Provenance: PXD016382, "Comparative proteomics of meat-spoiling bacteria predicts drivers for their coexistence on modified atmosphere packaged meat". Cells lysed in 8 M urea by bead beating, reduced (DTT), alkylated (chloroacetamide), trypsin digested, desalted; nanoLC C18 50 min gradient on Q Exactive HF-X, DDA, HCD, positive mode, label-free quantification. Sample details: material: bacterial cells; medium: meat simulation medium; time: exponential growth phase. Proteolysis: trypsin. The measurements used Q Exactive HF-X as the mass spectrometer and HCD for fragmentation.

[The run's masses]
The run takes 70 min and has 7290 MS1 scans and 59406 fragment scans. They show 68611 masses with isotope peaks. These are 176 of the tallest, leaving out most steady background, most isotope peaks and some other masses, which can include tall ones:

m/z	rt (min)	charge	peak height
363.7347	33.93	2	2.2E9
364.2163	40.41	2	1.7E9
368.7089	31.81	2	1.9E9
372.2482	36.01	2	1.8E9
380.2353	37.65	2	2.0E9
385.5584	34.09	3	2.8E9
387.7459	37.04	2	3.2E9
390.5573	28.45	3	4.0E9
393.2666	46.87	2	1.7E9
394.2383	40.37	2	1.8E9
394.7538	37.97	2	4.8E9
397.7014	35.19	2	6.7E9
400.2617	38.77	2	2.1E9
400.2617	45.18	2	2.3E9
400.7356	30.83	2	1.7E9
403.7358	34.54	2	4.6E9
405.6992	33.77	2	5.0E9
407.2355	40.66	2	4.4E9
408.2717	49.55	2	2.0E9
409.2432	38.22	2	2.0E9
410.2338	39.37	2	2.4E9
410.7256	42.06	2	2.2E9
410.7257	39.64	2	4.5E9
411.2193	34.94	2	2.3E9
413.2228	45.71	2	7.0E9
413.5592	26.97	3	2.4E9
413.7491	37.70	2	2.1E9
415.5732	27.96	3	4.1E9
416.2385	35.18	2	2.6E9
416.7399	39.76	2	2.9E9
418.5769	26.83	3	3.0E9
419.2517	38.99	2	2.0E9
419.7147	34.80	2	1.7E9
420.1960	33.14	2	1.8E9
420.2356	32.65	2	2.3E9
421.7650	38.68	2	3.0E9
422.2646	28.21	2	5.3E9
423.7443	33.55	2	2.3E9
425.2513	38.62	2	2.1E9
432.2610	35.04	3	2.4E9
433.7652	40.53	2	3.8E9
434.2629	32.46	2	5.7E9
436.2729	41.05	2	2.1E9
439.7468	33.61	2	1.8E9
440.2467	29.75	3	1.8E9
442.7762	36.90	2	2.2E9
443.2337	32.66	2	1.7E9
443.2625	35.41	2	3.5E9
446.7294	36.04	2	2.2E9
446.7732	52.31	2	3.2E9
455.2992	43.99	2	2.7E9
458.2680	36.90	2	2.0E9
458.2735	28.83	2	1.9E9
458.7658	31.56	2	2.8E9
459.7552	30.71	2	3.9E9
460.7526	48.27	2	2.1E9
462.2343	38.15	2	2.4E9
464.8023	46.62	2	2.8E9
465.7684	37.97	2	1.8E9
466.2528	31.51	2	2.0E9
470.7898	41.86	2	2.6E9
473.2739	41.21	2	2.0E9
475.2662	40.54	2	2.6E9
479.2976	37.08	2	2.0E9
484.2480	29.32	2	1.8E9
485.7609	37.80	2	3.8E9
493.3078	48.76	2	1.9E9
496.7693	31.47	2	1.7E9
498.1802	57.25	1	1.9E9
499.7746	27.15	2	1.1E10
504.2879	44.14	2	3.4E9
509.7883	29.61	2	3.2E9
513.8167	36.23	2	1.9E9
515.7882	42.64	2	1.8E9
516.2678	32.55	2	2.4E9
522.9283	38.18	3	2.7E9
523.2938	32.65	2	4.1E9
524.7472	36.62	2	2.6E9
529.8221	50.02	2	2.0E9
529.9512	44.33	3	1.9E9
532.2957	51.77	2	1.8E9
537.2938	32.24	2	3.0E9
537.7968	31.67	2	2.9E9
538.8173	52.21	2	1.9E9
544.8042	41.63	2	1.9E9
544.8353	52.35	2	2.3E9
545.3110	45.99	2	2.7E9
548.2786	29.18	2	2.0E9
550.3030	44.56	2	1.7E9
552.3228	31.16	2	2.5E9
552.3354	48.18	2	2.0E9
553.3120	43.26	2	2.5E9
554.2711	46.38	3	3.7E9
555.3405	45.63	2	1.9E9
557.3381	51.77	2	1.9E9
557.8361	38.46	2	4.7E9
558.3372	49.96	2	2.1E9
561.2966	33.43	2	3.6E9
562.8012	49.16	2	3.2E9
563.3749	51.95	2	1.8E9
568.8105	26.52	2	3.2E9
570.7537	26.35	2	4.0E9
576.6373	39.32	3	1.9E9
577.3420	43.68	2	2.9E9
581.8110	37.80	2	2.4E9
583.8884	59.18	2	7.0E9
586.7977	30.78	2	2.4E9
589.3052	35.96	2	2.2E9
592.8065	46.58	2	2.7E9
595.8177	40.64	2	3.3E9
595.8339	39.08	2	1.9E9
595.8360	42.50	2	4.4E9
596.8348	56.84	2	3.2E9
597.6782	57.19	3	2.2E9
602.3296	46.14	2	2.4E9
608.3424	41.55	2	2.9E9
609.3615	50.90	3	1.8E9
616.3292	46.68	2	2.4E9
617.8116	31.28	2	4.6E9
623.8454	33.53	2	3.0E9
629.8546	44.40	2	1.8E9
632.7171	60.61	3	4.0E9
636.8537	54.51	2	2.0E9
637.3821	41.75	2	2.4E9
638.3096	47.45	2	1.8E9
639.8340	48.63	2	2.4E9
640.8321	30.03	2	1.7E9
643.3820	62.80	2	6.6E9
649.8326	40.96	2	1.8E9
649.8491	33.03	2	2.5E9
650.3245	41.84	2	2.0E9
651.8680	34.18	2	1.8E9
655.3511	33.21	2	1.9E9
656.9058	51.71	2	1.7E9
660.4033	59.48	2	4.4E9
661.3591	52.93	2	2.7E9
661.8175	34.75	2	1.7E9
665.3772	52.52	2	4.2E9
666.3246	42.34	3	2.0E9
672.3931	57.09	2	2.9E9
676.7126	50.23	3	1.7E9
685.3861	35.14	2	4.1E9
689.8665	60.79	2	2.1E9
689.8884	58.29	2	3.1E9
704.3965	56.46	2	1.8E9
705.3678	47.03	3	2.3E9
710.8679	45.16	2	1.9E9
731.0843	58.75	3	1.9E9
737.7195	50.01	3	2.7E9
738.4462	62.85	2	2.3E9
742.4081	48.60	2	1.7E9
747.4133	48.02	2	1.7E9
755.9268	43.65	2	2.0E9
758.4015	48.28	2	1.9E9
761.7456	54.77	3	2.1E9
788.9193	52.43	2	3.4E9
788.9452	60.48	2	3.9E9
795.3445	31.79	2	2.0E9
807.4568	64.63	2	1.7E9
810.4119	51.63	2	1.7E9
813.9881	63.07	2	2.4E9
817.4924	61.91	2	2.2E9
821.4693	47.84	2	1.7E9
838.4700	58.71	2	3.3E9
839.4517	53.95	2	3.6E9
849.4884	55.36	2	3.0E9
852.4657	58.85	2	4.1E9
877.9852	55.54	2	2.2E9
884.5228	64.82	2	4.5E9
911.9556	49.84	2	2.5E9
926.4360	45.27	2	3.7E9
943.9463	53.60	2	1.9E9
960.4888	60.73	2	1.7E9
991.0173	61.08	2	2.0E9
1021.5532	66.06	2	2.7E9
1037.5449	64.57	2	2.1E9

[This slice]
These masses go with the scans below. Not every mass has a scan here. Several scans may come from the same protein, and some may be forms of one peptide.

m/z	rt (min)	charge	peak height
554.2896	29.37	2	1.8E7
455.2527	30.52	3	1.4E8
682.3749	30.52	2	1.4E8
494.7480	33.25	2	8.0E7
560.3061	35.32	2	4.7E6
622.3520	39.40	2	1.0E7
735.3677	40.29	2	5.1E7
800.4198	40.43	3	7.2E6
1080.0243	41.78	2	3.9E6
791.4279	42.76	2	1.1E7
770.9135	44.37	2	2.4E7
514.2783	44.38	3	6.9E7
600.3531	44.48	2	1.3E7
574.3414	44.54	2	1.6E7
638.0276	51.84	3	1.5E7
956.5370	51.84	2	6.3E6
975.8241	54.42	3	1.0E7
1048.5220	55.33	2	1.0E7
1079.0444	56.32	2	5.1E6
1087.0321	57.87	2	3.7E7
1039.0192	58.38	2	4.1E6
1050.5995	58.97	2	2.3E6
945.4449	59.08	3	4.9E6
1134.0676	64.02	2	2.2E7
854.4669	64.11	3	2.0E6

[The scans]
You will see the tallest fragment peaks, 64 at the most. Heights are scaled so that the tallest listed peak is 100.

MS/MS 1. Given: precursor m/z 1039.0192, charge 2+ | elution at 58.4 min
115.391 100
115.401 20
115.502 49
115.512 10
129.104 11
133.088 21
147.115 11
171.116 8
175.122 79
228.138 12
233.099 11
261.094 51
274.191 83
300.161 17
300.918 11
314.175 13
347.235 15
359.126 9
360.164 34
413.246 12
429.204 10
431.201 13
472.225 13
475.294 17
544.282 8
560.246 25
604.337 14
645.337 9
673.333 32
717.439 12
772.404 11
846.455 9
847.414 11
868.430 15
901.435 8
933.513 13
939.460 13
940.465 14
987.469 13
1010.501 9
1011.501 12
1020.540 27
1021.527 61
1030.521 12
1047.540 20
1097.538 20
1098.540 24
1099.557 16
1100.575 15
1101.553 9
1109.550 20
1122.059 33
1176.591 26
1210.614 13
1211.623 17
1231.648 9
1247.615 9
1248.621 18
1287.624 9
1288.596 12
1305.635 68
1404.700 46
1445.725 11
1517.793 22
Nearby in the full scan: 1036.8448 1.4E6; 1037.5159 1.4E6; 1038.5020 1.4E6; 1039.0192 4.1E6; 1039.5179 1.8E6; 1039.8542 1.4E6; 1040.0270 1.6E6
Assignment: MEVAELVEENSELEQSLK (99%)
From: Peptide chain release factor 1 (prfA, A0A1D2KDG6)
Ion assignments: 1305.635 is y11, 261.094 is b2, 1404.700 is y12, 360.164 is b3, 673.333 is b6, 1176.591 is y10, 560.246 is b5, 1517.793 is y13, 1047.540 is y9, 300.161 is internal-EVA, 475.294 is y4, 347.235 is y3, 604.337 is y5, 431.201 is b4, 314.175 is internal-AEL, 413.246 is internal-VAEL, 1030.521 is y9-17, 1288.596 is y11-17, 233.099 is a2, 772.404 is b7, 129.104 is y1-18, 147.115 is y1, 429.204 is internal-EVAE, 645.337 is a6, 1287.624 is y11-18, 901.435 is b8

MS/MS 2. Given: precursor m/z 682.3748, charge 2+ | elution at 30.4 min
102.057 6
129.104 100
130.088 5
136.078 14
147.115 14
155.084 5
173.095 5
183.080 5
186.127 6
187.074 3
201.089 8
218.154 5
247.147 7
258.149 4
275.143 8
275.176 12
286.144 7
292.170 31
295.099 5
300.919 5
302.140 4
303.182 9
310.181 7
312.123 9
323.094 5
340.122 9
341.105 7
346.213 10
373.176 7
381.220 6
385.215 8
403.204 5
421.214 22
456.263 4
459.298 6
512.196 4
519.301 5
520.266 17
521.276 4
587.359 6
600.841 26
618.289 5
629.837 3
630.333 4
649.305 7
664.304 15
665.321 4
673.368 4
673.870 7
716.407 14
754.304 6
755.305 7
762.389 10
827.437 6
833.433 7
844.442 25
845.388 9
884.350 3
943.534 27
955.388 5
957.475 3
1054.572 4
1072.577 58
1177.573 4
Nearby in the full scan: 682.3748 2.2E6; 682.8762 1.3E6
Assignment: YKEVQEQLAGAK (99%)
From: Peptide chain release factor 1 (prfA, A0A1D2KDG6)
Ion assignments: 129.104 is y1-18, 1072.577 is y10, 292.170 is b2, 943.534 is y9, 600.841 is y11(2+), 421.214 is b3, 716.407 is y7, 136.078 is imm(Y), 147.115 is y1, 275.176 is y3, 346.213 is y4, 275.143 is b2-17, 673.870 is precursor-18(2+) iso1, 459.298 is y5, 587.359 is y6, 827.437 is y8-17, 102.057 is imm(E), 403.204 is b3-18, 130.088 is y1-17, 218.154 is y2, 673.368 is precursor-18(2+), 630.333 is b5-18, 1054.572 is y10-18, 258.149 is y3-17

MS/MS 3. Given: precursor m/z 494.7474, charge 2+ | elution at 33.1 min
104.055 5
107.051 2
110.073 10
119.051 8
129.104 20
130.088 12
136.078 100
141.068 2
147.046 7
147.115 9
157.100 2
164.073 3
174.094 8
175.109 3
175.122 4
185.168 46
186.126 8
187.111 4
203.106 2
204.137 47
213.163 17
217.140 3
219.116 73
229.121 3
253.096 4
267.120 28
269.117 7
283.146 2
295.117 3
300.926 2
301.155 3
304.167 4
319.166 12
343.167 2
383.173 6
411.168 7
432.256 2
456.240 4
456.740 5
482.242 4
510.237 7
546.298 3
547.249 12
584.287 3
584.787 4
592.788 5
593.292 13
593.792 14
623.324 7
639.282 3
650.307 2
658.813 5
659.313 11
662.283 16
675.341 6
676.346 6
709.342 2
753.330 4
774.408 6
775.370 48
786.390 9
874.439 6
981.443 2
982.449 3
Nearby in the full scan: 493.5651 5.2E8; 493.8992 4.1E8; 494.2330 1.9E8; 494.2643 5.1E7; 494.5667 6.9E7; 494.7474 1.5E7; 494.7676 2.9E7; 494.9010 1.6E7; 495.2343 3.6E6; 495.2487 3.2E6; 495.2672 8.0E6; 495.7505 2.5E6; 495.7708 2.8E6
Assignment: no confident match

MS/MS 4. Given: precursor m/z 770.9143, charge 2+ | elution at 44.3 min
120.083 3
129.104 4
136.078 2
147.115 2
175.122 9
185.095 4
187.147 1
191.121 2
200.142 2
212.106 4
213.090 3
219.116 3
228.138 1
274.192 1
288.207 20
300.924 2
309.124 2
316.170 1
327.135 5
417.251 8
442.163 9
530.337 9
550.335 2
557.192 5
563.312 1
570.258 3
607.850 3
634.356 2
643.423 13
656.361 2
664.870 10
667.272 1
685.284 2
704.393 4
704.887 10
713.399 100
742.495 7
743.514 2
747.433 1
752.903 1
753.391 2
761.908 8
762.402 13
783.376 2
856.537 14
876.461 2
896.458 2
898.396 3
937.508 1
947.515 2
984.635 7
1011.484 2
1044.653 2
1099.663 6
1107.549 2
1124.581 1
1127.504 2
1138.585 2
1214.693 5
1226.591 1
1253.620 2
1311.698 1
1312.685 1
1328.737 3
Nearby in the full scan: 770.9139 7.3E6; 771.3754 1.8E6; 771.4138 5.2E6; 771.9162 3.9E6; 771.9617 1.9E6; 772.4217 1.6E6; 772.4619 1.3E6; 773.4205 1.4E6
Assignment: DPNDDKNVIIEIR (99%)
From: Peptide chain release factor 1 (prfA, A0A1D2KDG6)
Ion assignments: 713.399 is y12(2+), 288.207 is y2, 856.537 is y7, 762.402 is precursor-17(2+), 643.423 is y5, 704.887 is y12-17(2+), 664.870 is y11(2+), 442.163 is b4, 175.122 is y1, 530.337 is y4, 417.251 is y3, 761.908 is precursor-18(2+), 984.635 is y8, 742.495 is y6, 1099.663 is y9, 1214.693 is y10, 327.135 is b3, 557.192 is b5, 185.095 is a2, 212.106 is internal-PN, 704.393 is y12-18(2+), 213.090 is b2, 1328.737 is y11, 607.850 is y10(2+), 570.258 is internal-PNDDK, 898.396 is b8, 1107.549 is b10-17, 1011.484 is b9, 685.284 is b6, 550.335 is y9(2+), 309.124 is b3-18, 656.361 is y11-17(2+), 1253.620 is b11, 667.272 is b6-18, 1124.581 is b10, 1311.698 is y11-17

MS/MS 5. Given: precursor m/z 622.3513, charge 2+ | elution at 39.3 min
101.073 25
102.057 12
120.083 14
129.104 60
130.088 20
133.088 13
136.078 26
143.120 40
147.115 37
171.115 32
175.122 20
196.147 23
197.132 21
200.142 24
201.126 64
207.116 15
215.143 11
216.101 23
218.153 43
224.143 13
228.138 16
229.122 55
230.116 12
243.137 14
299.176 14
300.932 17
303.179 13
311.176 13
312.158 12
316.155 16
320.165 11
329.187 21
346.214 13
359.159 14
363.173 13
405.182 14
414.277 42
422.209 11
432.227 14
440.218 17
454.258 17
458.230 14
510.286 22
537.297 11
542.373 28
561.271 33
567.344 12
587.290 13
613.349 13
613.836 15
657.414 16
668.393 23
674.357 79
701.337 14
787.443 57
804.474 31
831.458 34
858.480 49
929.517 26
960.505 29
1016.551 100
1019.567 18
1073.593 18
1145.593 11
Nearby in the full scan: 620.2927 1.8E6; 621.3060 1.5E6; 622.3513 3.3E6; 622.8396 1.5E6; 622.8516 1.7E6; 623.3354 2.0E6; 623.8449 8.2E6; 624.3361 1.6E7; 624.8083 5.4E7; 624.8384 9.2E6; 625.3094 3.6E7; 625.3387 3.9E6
Assignment: AVIEYTIAHAR (99%)
From: N-acetyltransferase (CNY62_00145, A0A1D2K413)
Ion assignments: 143.120 is a2, 831.458 is y7, 171.115 is b2, 960.505 is y8, 136.078 is imm(Y), 668.393 is y6, 175.122 is y1, 1073.593 is y9, 454.258 is y4, 613.836 is precursor-17(2+), 613.349 is precursor-18(2+), 102.057 is imm(E), 567.344 is y5, 537.297 is y9(2+)
Probable second peptide in the scan: VESAAILEEQR, 2+, precursor 622.83. Ions: 229.122 is b2, 303.179 is y2, 316.155 is b3, 432.227 is y3, 458.230 is b5, 561.271 is y4, 674.357 is y5, 787.443 is y6, 858.480 is y7, 929.517 is y8, 1016.551 is y9, 1145.593 is y10

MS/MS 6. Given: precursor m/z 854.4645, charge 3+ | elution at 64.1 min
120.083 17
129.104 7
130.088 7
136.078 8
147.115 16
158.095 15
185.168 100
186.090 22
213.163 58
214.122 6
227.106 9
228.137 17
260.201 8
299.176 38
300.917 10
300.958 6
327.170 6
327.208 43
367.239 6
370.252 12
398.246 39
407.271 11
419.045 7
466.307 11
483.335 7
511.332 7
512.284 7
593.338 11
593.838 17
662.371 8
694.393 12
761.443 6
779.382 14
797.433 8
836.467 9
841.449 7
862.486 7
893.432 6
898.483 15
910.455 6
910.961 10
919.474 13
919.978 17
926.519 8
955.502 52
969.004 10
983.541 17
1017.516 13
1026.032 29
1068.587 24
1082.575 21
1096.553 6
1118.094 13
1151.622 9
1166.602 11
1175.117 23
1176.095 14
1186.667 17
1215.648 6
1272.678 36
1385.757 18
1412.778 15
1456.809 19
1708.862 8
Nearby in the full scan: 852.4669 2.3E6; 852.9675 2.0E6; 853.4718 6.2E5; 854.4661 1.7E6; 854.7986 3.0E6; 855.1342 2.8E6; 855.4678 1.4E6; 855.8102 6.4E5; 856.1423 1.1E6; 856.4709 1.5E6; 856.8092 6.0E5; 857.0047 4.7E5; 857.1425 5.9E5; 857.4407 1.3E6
Assignment: VLNALNVEN(deam)HALGFLGGFTGEFIK (95%)
From: Tagatose-6-phosphate kinase (pfkB, A0A1D2KNP4)
Ion assignments: 185.168 is a2, 213.163 is b2, 955.502 is y9, 327.208 is b3, 398.246 is b4, 299.176 is internal-LNA, 1272.678 is y12, 1026.032 is y19(2+), 1068.587 is y10, 1175.117 is y22(2+), 186.090 is internal-NA, 1082.575 is y20(2+), 1456.809 is y14, 1385.757 is y13, 228.137 is internal-LN, 120.083 is imm(F), 919.978 is y17(2+) iso1, 147.115 is y1, 898.483 is y8, 158.095 is internal-NA-28, 1118.094 is y21(2+), 1017.516 is y19-17(2+), 919.474 is y17(2+), 694.393 is y6, 370.252 is a4, 407.271 is y3, 593.338 is y5, 1166.602 is y22-17(2+), 910.961 is y17-17(2+), 969.004 is y18(2+), 836.467 is b8-17, 797.433 is y15(2+), 260.201 is y2, 511.332 is b5, 129.104 is y1-18, 483.335 is a5, 841.449 is y7, 130.088 is y1-17, 214.122 is internal-NV, 1215.648 is y11

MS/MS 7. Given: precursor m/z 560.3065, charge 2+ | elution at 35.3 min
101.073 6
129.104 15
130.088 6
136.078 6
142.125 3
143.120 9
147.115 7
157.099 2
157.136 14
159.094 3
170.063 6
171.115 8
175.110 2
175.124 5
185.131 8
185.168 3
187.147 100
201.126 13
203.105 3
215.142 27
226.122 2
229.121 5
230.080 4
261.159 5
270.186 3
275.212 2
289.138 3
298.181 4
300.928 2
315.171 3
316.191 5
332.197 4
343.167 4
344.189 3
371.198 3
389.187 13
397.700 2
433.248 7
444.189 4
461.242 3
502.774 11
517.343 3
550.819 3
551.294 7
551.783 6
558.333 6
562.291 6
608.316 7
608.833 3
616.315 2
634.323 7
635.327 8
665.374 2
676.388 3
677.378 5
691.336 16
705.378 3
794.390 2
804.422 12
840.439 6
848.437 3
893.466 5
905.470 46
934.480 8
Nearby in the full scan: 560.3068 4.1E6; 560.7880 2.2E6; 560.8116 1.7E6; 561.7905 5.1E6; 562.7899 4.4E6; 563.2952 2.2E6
Assignment: TITLEETANK (99%)
From: Putative transcriptional regulator, AraC family (BTBSAS_130043, A0A2X0QG93)
Ion assignments: 187.147 is a2, 905.470 is y8, 215.142 is b2, 691.336 is y6, 129.104 is y1-18, 804.422 is y7, 147.115 is y1, 433.248 is y4, 130.088 is y1-17, 562.291 is y5, 261.159 is y2, 316.191 is b3, 298.181 is b3-18, 332.197 is y3, 315.171 is y3-17, 344.189 is internal-TLE

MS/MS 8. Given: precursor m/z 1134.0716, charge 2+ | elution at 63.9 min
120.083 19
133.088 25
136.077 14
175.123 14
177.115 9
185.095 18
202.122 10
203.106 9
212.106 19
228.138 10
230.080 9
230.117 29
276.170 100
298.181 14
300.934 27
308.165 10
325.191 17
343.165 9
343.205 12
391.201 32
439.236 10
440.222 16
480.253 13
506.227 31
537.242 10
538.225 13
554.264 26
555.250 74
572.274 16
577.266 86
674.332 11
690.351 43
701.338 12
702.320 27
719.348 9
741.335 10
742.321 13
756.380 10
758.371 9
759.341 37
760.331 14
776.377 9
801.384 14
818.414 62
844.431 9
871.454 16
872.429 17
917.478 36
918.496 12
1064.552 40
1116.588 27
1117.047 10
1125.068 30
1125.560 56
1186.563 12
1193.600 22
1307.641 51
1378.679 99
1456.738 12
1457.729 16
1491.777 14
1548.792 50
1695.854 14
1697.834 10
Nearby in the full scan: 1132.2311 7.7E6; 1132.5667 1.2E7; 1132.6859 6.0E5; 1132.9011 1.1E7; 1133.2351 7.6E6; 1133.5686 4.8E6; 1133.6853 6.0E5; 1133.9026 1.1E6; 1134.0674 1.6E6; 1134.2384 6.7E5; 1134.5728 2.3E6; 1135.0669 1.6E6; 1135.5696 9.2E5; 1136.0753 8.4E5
Assignment: QTLNDFGIANEFVQIADDTR (99%)
From: Tagatose-6-phosphate kinase (pfkB, A0A1D2KNP4)
Ion assignments: 276.170 is y2, 1378.679 is y12, 577.266 is y5, 555.250 is b5-17, 818.414 is y7, 1125.560 is precursor-17(2+), 1307.641 is y11, 1548.792 is y14, 690.351 is y6, 1064.552 is y9, 759.341 is b7-17, 917.478 is y8, 391.201 is y3, 506.227 is y4, 1125.068 is precursor-18(2+), 230.117 is b2, 702.320 is b6-17, 554.264 is b5-18, 1193.600 is y10, 212.106 is b2-18, 120.083 is imm(F), 872.429 is b8-17, 325.191 is b3-18, 572.274 is b5, 440.222 is b4-17, 1491.777 is y13, 175.123 is y1, 801.384 is y7-17, 1695.854 is y15, 701.338 is b6-18, 1186.563 is b11-17, 343.205 is b3, 439.236 is b4-18, 202.122 is a2, 228.138 is internal-LN, 343.165 is internal-LND, 230.080 is internal-ND, 719.348 is b6

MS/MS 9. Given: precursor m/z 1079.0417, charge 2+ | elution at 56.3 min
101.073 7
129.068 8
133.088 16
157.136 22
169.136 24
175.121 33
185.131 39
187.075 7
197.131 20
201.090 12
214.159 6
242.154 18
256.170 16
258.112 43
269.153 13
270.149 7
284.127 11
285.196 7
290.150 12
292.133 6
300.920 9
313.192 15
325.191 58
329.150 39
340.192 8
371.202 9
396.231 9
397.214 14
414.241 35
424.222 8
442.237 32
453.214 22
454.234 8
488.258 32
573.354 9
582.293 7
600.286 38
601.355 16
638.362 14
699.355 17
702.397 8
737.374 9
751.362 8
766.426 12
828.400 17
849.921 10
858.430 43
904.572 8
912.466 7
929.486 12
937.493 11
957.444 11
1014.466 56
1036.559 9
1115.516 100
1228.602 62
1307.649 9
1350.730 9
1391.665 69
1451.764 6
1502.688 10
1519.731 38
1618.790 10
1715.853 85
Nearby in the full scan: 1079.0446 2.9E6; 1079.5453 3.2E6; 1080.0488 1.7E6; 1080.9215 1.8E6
Assignment: ALAGEPVQYITGEEVFYDR (99%)
From: Release factor glutamine methyltransferase (prmC, A0A1D2LSR5)
Ion assignments: 1115.516 is y9, 1715.853 is y14, 1391.665 is y11, 1228.602 is y10, 325.191 is internal-PVQ, 1014.466 is y8, 258.112 is internal-AGE, 858.430 is y14(2+), 185.131 is b2, 600.286 is y4, 1519.731 is y12, 414.241 is a5, 175.121 is y1, 442.237 is b5, 488.258 is internal-PVQY, 169.136 is internal-PV-28, 157.136 is a2, 453.214 is y3, 197.131 is internal-PV, 242.154 is internal-LAG, 699.355 is y5, 828.400 is y6, 256.170 is b3, 313.192 is b4, 638.362 is b7, 766.426 is b8, 290.150 is y2, 929.486 is b9, 284.127 is internal-GEP, 957.444 is y7, 1502.688 is y12-17, 1618.790 is y13, 849.921 is y14-17(2+), 454.234 is internal-EPVQ, 702.397 is internal-PVQYIT, 129.068 is internal-AG, 424.222 is b5-18, 751.362 is y12-18(2+), 912.466 is b9-17, 187.075 is internal-GE, 101.073 is imm(Q), 285.196 is a4, 292.133 is internal-QY
Probable second peptide in the scan: MMEANETGGSIVSLSSLGSMR, 2+, precursor 1079.02. Ions: 737.374 is y7, 937.493 is y9, 1036.559 is y10, 1350.730 is y14, 1451.764 is y15

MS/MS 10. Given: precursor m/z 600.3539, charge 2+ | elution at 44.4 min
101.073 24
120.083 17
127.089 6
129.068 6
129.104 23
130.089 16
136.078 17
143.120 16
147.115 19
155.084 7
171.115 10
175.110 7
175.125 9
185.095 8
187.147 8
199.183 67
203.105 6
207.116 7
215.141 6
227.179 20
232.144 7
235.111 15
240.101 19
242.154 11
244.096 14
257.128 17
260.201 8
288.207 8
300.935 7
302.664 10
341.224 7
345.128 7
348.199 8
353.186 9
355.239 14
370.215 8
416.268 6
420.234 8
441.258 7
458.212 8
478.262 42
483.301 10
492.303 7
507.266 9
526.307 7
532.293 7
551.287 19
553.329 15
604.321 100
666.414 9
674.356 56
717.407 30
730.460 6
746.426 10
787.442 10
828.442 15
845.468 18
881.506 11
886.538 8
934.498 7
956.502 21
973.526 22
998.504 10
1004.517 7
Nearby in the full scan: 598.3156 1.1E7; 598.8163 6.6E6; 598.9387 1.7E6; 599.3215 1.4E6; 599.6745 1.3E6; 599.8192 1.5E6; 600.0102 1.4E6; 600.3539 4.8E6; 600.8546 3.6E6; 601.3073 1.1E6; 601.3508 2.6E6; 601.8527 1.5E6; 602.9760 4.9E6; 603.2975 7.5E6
Assignment: LIQQLPSC(cam)LK (99%)
From: Release factor glutamine methyltransferase (prmC, A0A1D2LSR5)
Ion assignments: 604.321 is y5, 199.183 is a2, 478.262 is y8-18(2+), 717.407 is y6, 101.073 is imm(Q), 129.104 is y1-18, 973.526 is y8, 956.502 is y8-17, 227.179 is b2, 147.115 is y1, 845.468 is y7, 257.128 is internal-QQ, 130.089 is y1-17, 828.442 is y7-17, 355.239 is b3, 242.154 is internal-IQ, 483.301 is b4, 302.664 is y5(2+), 507.266 is y4, 370.215 is internal-IQQ, 185.095 is internal-PS, 260.201 is y2, 458.212 is internal-LPSC(cam), 420.234 is y3, 345.128 is internal-PSC(cam)

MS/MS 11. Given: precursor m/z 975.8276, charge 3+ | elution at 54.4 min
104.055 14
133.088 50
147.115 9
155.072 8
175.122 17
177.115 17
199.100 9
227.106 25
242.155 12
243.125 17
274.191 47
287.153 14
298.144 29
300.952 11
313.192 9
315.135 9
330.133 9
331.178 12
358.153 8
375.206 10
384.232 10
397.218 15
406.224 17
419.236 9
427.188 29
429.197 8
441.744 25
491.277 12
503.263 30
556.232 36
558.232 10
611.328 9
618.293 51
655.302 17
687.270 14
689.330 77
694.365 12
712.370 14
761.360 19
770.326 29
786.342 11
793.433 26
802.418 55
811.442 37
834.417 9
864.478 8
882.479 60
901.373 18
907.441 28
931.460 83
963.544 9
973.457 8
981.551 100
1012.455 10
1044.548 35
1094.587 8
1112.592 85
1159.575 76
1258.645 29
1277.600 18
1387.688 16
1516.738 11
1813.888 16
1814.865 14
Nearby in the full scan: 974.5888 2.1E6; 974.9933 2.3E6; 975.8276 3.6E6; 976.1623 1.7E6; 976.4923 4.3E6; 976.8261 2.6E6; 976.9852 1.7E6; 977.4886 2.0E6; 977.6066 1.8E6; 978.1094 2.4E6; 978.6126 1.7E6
Assignment: IHTSTATVAVMPEAEEVDIEIADNDVR (98%)
From: Peptide chain release factor 1 (prfA, A0A1D2KDG6)
Ion assignments: 981.551 is b10, 1112.592 is b11, 931.460 is y8, 689.330 is y6, 1159.575 is y10, 882.479 is b9, 802.418 is y7, 618.293 is y5, 274.191 is y2, 811.442 is b8, 556.232 is internal-PEAEE, 1044.548 is y9, 503.263 is y4, 427.188 is internal-PEAE, 1258.645 is y11, 298.144 is internal-PEA, 907.441 is y16(2+), 793.433 is b8-18, 441.744 is b9(2+), 227.106 is internal-PE, 655.302 is internal-PEAEEV, 175.122 is y1, 406.224 is b8(2+), 1387.688 is y12, 397.218 is b8-18(2+), 712.370 is b7, 104.055 is imm(M), 694.365 is b7-18, 491.277 is b10(2+), 1516.738 is y13, 611.328 is b6, 834.417 is b16(2+), 963.544 is b10-18, 330.133 is internal-EAE, 1094.587 is b11-18, 864.478 is b9-18

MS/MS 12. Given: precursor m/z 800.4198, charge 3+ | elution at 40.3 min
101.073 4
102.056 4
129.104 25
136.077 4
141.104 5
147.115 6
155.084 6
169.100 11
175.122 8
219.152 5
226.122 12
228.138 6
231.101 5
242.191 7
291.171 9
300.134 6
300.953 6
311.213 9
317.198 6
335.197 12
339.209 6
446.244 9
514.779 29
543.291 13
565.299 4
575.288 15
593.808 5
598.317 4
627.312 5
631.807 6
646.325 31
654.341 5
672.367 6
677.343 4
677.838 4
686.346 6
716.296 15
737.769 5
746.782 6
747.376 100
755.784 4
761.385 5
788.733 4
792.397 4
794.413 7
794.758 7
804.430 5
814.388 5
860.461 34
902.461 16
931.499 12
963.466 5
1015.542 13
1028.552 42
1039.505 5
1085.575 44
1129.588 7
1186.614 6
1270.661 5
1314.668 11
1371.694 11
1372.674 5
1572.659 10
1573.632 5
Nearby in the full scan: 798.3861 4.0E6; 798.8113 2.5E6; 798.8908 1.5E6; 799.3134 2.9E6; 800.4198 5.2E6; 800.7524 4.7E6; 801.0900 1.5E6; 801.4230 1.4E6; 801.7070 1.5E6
Assignment: LKATEETEINGQGPAITAEEAAR (99%)
From: Tagatose-6-phosphate kinase (pfkB, A0A1D2KNP4)
Ion assignments: 747.376 is y7, 1085.575 is y11, 1028.552 is y10, 860.461 is y8, 646.325 is y6, 514.779 is y10(2+), 902.461 is b8, 575.288 is y5, 1015.542 is b9, 543.291 is y11(2+), 226.122 is internal-GPA, 931.499 is y9, 169.100 is internal-PA, 1371.694 is b13, 1314.668 is b12, 446.244 is y4, 175.122 is y1, 794.413 is precursor-18(3+), 1129.588 is b10, 242.191 is b2, 155.084 is internal-GP, 686.346 is b13(2+), 317.198 is y3, 672.367 is b6, 1186.614 is b11, 228.138 is internal-IN, 339.209 is internal-GPAI, 300.134 is internal-NGQ, 1270.661 is y13, 761.385 is b15-18(2+), 231.101 is internal-TE, 593.808 is b11(2+), 627.312 is y13-17(2+), 141.104 is internal-PA-28, 677.838 is b13-17(2+), 565.299 is b10(2+), 102.056 is imm(E), 101.073 is imm(Q), 677.343 is b13-18(2+), 598.317 is y12-18(2+)

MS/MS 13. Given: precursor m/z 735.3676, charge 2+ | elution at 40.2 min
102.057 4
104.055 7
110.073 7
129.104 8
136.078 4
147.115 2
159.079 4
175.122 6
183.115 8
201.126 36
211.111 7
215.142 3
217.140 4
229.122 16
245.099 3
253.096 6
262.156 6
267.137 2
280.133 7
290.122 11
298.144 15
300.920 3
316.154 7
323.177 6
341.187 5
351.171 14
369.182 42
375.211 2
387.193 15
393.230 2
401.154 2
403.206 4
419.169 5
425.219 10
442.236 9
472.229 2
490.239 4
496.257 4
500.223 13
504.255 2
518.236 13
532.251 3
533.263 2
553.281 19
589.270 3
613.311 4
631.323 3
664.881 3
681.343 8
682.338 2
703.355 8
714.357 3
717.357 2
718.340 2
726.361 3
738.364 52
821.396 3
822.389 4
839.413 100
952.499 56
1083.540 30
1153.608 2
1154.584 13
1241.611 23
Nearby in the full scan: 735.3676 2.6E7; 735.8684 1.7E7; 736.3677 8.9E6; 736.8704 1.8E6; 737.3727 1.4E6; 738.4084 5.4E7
Assignment: EVSAMITGQGAYSR (99%)
From: Peptide chain release factor 1 (prfA, A0A1D2KDG6)
Ion assignments: 839.413 is y8, 952.499 is y9, 738.364 is y7, 369.182 is b4-18, 201.126 is a2, 1083.540 is y10, 1241.611 is y12, 553.281 is y5, 229.122 is b2, 298.144 is b3-18, 387.193 is b4, 500.223 is b5-18, 1154.584 is y11, 518.236 is b5, 290.122 is internal-SAM, 425.219 is y3, 681.343 is y6, 104.055 is imm(M), 211.111 is b2-18, 316.154 is b3, 175.122 is y1, 262.156 is y2, 403.206 is internal-SAMI, 159.079 is internal-SA, 822.389 is y8-17, 102.057 is a1, 613.311 is b6-18, 496.257 is y4, 136.078 is imm(Y), 490.239 is a5, 631.323 is b6, 215.142 is internal-IT, 726.361 is precursor-18(2+), 821.396 is y8-18, 714.357 is b7-18

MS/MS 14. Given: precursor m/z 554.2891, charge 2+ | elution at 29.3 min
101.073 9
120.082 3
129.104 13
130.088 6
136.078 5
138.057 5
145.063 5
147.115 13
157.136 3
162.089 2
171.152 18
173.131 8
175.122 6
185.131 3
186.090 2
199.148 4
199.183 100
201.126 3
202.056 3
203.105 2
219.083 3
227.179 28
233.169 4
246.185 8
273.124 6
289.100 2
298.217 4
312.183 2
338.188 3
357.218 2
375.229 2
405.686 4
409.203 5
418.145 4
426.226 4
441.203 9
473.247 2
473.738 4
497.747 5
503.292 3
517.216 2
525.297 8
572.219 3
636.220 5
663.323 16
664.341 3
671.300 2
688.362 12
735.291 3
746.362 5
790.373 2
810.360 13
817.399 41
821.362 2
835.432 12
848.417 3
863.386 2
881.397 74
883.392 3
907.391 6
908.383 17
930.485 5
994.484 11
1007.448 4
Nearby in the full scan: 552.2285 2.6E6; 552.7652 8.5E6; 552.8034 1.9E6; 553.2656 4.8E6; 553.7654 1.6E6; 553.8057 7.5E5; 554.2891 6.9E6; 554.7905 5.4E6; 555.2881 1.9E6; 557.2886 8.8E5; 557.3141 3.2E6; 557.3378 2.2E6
Assignment: IIAM(ox)C(cam)QEVK (99%)
From: Tagatose-6-phosphate kinase (pfkB, A0A1D2KNP4)
Ion assignments: 199.183 is a2, 881.397 is y7, 817.399 is y7-64, 227.179 is b2, 663.323 is y5, 147.115 is y1, 810.360 is y6, 129.104 is y1-18, 994.484 is y8, 101.073 is imm(Q), 441.203 is y7(2+), 246.185 is y2, 130.088 is y1-17, 409.203 is y7-64(2+), 746.362 is y6-64, 497.747 is y8(2+), 930.485 is y8-64, 298.217 is b3, 418.145 is internal-C(cam)QE, 405.686 is y6(2+), 185.131 is internal-IA, 157.136 is internal-IA-28, 219.083 is internal-AM(ox), 503.292 is y4, 375.229 is y3, 517.216 is internal-C(cam)QEV, 289.100 is internal-C(cam)Q, 863.386 is y7-18, 357.218 is y3-18

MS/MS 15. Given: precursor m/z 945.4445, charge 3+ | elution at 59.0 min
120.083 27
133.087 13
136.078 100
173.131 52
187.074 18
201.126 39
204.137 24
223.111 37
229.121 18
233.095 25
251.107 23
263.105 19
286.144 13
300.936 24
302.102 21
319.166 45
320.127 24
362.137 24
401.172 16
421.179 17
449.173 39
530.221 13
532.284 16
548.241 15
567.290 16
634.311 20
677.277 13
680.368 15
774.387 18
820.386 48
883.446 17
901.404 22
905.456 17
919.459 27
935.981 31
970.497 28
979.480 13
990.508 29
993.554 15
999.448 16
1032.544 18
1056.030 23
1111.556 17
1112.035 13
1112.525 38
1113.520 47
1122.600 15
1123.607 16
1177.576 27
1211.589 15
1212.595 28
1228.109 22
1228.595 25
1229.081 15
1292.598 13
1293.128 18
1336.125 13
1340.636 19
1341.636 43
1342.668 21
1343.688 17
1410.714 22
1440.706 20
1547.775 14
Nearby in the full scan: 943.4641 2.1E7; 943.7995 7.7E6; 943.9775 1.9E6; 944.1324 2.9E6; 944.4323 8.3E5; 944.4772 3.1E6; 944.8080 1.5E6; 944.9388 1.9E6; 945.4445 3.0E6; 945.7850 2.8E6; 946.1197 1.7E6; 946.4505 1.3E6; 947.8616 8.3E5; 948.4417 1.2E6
Assignment: YSETDQMAVVYHTNYLVWC(cam)EIGR (90%)
From: Acyl-CoA thioesterase (yneP, A0A1D2KRE0)
Ion assignments: 136.078 is imm(Y), 820.386 is y6, 223.111 is a2, 990.508 is y16(2+), 1177.576 is y19(2+), 919.459 is y7, 233.095 is b2-18, 362.137 is b3-18, 1056.030 is y17(2+), 251.107 is b2, 1228.109 is y20(2+), 1410.714 is y11, 634.311 is y5, 774.387 is y12(2+), 1032.544 is y8, 905.456 is y14(2+), 1111.556 is y18-17(2+), 1547.775 is y12, 1336.125 is y22(2+)

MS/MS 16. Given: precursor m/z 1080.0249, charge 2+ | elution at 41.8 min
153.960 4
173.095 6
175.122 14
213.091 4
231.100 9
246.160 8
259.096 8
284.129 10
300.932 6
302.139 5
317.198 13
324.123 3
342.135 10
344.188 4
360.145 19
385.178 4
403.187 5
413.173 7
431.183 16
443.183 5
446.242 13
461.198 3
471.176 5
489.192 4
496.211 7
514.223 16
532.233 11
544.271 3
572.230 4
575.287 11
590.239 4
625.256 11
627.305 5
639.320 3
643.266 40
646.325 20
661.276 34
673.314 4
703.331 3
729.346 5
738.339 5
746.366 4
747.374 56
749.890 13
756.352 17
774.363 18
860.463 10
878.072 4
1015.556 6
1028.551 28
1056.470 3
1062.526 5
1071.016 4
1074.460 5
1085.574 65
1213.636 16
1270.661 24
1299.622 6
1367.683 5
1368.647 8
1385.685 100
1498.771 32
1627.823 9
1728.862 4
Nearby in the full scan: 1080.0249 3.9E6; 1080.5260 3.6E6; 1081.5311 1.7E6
Relative to scan 12, the neutral mass is about 240.20 Da lighter. The peaks in common include scan 12's y4, y5, y6, y7, y8, y10, y11 and y13.
Assignment: ATEETEIN(deam)GQGPAITAEEAAR (99%)
From: Tagatose-6-phosphate kinase (pfkB, A0A1D2KNP4)
Ion assignments: 1385.685 is y14, 1085.574 is y11, 747.374 is y7, 643.266 is b6-18, 661.276 is b6, 1498.771 is y15, 1028.551 is y10, 1270.661 is y13, 646.325 is y6, 360.145 is internal-TEE, 774.363 is b7, 756.352 is b7-18, 514.223 is b5-18, 431.183 is b4, 1213.636 is y12, 175.122 is y1, 749.890 is y15(2+), 317.198 is y3, 446.242 is y4, 575.287 is y5, 532.233 is b5, 284.129 is b3-18, 860.463 is y8, 342.135 is internal-TEE-18, 231.100 is internal-TE, 1627.823 is y16, 246.160 is y2, 259.096 is internal-EE, 1368.647 is y14-17, 413.173 is b4-18, 173.095 is b2, 1367.683 is y14-18, 302.139 is b3, 403.187 is a4, 746.366 is a7, 213.091 is internal-TE-18, 489.192 is internal-EETE, 1728.862 is y17, 344.188 is internal-TEI, 1071.016 is precursor-18(2+), 1056.470 is b10-18, 461.198 is internal-TEET

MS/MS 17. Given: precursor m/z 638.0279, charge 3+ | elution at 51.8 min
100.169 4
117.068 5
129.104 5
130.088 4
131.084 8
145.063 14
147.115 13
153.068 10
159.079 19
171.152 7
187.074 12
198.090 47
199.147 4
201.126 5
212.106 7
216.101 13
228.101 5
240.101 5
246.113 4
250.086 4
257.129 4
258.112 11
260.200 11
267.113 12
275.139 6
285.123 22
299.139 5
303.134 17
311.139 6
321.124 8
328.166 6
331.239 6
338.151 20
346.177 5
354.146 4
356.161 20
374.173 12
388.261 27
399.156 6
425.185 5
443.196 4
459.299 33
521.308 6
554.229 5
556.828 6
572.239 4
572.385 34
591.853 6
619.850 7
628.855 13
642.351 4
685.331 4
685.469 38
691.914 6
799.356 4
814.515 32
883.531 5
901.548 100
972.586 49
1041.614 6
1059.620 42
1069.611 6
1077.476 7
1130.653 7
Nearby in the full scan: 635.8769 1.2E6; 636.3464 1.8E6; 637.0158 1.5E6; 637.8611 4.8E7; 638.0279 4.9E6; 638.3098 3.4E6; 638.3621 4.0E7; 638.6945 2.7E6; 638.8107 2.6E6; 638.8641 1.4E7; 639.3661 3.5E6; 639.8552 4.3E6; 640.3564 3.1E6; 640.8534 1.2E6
Assignment: ETGELSLLATTQHAIVTK (60%)
From: Acyl-CoA thioesterase (yneP, A0A1D2KRE0), if the peptide is right
Ion assignments: 147.115 is y1, 591.853 is y11(2+), 399.156 is b4-18, 691.914 is y13(2+), 1069.611 is y10, 130.088 is y1-17

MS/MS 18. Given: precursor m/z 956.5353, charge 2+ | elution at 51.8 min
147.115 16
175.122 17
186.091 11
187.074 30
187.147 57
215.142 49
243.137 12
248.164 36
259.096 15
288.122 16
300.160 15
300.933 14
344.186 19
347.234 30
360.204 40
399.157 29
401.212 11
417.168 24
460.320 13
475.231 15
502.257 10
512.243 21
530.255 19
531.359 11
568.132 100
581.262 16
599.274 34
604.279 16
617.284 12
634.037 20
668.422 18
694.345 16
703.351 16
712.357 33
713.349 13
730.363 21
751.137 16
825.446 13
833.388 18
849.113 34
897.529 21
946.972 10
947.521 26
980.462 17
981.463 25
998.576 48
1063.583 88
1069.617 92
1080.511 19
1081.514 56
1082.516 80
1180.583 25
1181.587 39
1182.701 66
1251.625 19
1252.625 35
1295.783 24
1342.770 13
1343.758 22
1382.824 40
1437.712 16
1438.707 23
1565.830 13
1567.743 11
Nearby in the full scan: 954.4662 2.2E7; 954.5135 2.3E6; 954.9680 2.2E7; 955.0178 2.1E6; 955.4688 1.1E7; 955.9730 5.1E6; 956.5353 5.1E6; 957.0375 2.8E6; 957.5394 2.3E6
Assignment: ETGELSLLATTQHAIVTK (99%)
From: Acyl-CoA thioesterase (yneP, A0A1D2KRE0)
Ion assignments: 1069.617 is y10, 1182.701 is y11, 998.576 is y9, 1382.824 is y13, 248.164 is y2, 599.274 is b6-18, 712.357 is b7-18, 347.234 is y3, 399.157 is b4-18, 417.168 is b4, 1295.783 is y12, 897.529 is y8, 512.243 is b5-18, 530.255 is b5, 668.422 is y6, 147.115 is y1, 288.122 is b3, 300.160 is internal-GEL, 460.320 is y4, 1565.830 is b15, 825.446 is b8-18, 617.284 is b6, 531.359 is y5, 401.212 is internal-TGEL, 502.257 is a5

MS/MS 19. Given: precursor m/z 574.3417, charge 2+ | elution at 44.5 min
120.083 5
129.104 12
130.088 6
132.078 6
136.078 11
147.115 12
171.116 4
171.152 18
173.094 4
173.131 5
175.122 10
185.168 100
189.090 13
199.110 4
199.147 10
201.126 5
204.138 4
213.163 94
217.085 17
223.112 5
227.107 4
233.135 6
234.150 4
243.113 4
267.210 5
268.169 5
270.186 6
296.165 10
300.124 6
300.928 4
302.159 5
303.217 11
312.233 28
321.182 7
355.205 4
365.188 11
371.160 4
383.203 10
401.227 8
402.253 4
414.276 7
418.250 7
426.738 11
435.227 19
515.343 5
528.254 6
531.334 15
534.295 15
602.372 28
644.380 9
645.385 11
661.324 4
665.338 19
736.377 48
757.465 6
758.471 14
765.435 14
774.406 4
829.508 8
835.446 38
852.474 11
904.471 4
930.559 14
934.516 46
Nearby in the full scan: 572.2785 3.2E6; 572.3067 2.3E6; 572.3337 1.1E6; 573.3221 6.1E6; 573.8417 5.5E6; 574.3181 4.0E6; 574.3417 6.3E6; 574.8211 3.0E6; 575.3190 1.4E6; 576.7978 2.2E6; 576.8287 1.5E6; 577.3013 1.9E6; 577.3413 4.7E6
Assignment: VIVVAMVNSSK selected as M+1 (90%)
From: Phosphopantetheine adenylyltransferase (coaD, A0A291C119)
Ion assignments: 185.168 is a2, 213.163 is b2, 736.377 is y7, 934.516 is y9, 835.446 is y8, 312.233 is b3, 665.338 is y6, 435.227 is y4, 171.152 is internal-VV-28, 534.295 is y5, 129.104 is y1-18, 147.115 is y1, 199.147 is internal-VV, 401.227 is internal-VVAM, 321.182 is y3, 270.186 is internal-VVA, 130.088 is y1-17, 302.159 is internal-VAM, 234.150 is y2, 171.116 is internal-VA

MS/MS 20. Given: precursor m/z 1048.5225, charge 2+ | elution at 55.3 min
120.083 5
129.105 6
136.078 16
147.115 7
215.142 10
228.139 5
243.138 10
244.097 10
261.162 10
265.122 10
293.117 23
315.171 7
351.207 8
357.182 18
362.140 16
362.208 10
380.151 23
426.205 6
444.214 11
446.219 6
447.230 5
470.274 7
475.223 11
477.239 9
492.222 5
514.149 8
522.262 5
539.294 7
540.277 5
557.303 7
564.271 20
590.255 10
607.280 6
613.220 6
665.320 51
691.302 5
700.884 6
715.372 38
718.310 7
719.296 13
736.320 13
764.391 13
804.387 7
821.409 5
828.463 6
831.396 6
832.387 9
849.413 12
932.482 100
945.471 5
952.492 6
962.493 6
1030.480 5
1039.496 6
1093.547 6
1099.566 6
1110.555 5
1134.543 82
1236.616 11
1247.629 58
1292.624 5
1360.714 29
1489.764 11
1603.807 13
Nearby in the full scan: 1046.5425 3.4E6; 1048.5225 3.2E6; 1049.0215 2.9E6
Assignment: YESLNELLSDPAVTSDTNK (99%)
From: Peptide chain release factor 1 (prfA, A0A1D2KDG6)
Ion assignments: 932.482 is y9, 1134.543 is y11, 1247.629 is y12, 665.320 is y6, 1360.714 is y13, 380.151 is b3, 293.117 is b2, 564.271 is y5, 357.182 is internal-LNE, 362.140 is b3-18, 136.078 is imm(Y), 764.391 is y7, 719.296 is b6-17, 1603.807 is y15, 736.320 is b6, 849.413 is b7, 1489.764 is y14, 444.214 is internal-ESLN, 475.223 is b4-18, 261.162 is y2, 265.122 is a2, 590.255 is b5-17, 215.142 is internal-EL-28, 362.208 is y3, 244.097 is internal-NE, 243.138 is internal-EL, 832.387 is b7-17, 477.239 is y4, 147.115 is y1, 718.310 is b6-18, 315.171 is internal-SLN, 962.493 is b8, 129.105 is y1-18, 607.280 is b5, 831.396 is b7-18, 945.471 is b8-17, 1030.480 is y10-17, 228.139 is internal-LN

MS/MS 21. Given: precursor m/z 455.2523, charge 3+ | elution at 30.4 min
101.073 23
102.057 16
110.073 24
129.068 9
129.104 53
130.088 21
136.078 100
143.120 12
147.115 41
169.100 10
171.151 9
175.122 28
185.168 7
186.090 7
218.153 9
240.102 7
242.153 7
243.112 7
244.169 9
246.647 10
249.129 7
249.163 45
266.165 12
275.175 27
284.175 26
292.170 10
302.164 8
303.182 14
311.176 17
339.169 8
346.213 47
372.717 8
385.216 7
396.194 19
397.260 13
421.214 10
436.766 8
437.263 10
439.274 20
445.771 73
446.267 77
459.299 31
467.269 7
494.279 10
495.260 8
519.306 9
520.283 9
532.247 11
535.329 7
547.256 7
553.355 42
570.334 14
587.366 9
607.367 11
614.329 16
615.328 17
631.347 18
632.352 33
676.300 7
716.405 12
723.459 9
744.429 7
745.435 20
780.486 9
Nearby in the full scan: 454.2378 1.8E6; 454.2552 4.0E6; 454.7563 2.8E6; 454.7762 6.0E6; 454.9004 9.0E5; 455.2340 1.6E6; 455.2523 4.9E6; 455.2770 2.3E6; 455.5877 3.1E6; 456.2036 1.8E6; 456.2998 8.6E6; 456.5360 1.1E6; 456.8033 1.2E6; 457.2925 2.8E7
Same neutral mass as scan 2, at another charge and at about the same time. Shared peaks include that scan's b2, b3, y1, y2, y3, y4, y5 and y7.
Assignment: YKEVQEQLAGAK (99%)
From: Peptide chain release factor 1 (prfA, A0A1D2KDG6)
Ion assignments: 136.078 is imm(Y), 129.104 is y1-18, 346.213 is y4, 147.115 is y1, 459.299 is y5, 275.175 is y3, 101.073 is imm(Q), 130.088 is y1-17, 102.057 is imm(E), 570.334 is y6-17, 716.405 is y7, 292.170 is b2, 421.214 is b3, 520.283 is b4, 218.153 is y2, 242.153 is internal-LAG

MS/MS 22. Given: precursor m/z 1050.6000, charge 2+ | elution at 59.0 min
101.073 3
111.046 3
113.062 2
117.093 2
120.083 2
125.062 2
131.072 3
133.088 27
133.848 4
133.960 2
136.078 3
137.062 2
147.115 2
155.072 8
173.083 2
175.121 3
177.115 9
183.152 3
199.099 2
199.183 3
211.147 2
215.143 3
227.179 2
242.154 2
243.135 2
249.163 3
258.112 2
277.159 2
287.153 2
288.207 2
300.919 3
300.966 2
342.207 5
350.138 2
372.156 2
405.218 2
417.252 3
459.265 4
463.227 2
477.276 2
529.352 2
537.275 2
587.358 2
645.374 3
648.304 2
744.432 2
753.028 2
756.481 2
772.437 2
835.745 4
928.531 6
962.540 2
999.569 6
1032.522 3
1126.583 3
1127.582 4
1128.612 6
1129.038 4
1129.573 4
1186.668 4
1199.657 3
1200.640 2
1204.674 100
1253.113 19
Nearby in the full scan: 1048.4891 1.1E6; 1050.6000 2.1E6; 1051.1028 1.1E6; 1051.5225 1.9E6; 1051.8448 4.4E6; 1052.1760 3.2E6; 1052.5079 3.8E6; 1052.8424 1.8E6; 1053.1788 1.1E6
Assignment: none found

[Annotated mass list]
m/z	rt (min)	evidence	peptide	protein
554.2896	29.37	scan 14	IIAM(ox)C(cam)QEVK	pfkB
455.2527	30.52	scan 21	YKEVQEQLAGAK	prfA
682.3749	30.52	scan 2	YKEVQEQLAGAK	prfA
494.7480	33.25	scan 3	not assigned	-
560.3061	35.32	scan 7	TITLEETANK	Putative transcriptional regulator, AraC family (A0A2X0QG93)
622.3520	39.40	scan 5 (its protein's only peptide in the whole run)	AVIEYTIAHAR	N-acetyltransferase (A0A1D2K413) (rests on one peptide)
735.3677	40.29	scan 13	EVSAMITGQGAYSR	prfA
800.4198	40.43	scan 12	LKATEETEINGQGPAITAEEAAR	pfkB
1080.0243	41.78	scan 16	ATEETEIN(deam)GQGPAITAEEAAR	pfkB
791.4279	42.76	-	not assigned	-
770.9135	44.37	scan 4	DPNDDKNVIIEIR	prfA
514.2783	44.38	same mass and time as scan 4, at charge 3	DPNDDKNVIIEIR	prfA
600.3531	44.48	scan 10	LIQQLPSC(cam)LK	prmC
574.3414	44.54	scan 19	VIVVAMVNSSK selected as M+1	coaD
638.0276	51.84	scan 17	ETGELSLLATTQHAIVTK (uncertain)	yneP, if the peptide is right
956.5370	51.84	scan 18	ETGELSLLATTQHAIVTK	yneP
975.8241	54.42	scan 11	IHTSTATVAVMPEAEEVDIEIADNDVR	prfA
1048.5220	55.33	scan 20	YESLNELLSDPAVTSDTNK	prfA
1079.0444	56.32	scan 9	ALAGEPVQYITGEEVFYDR	prmC
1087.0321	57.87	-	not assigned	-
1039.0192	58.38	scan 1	MEVAELVEENSELEQSLK	prfA
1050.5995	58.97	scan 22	not assigned	-
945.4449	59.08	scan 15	YSETDQMAVVYHTNYLVWC(cam)EIGR	yneP
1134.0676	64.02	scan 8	QTLNDFGIANEFVQIADDTR	pfkB
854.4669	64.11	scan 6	VLNALNVEN(deam)HALGFLGGFTGEFIK	pfkB

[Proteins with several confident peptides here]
- Scans 1, 2, 4, 11, 13, 20 and 21: 6 peptides of Peptide chain release factor 1 (prfA, A0A1D2KDG6). These scans cover residues 12-30, 51-62, 79-96, 103-115, 160-173 and 195-221 of its 356 residues.
- Scans 6, 8, 12, 14 and 16: 5 peptides of Tagatose-6-phosphate kinase (pfkB, A0A1D2KNP4). These scans cover residues 45-88, 93-115 and 147-155 of its 307 residues.
- Scans 9 and 10: 2 peptides of Release factor glutamine methyltransferase (prmC, A0A1D2LSR5). These scans cover residues 62-80 and 224-233 of its 280 residues.
- Scans 15 and 18: 2 peptides of Acyl-CoA thioesterase (yneP, A0A1D2KRE0). These scans cover residues 13-35 and 99-116 of its 140 residues. Scan 17 may belong here too.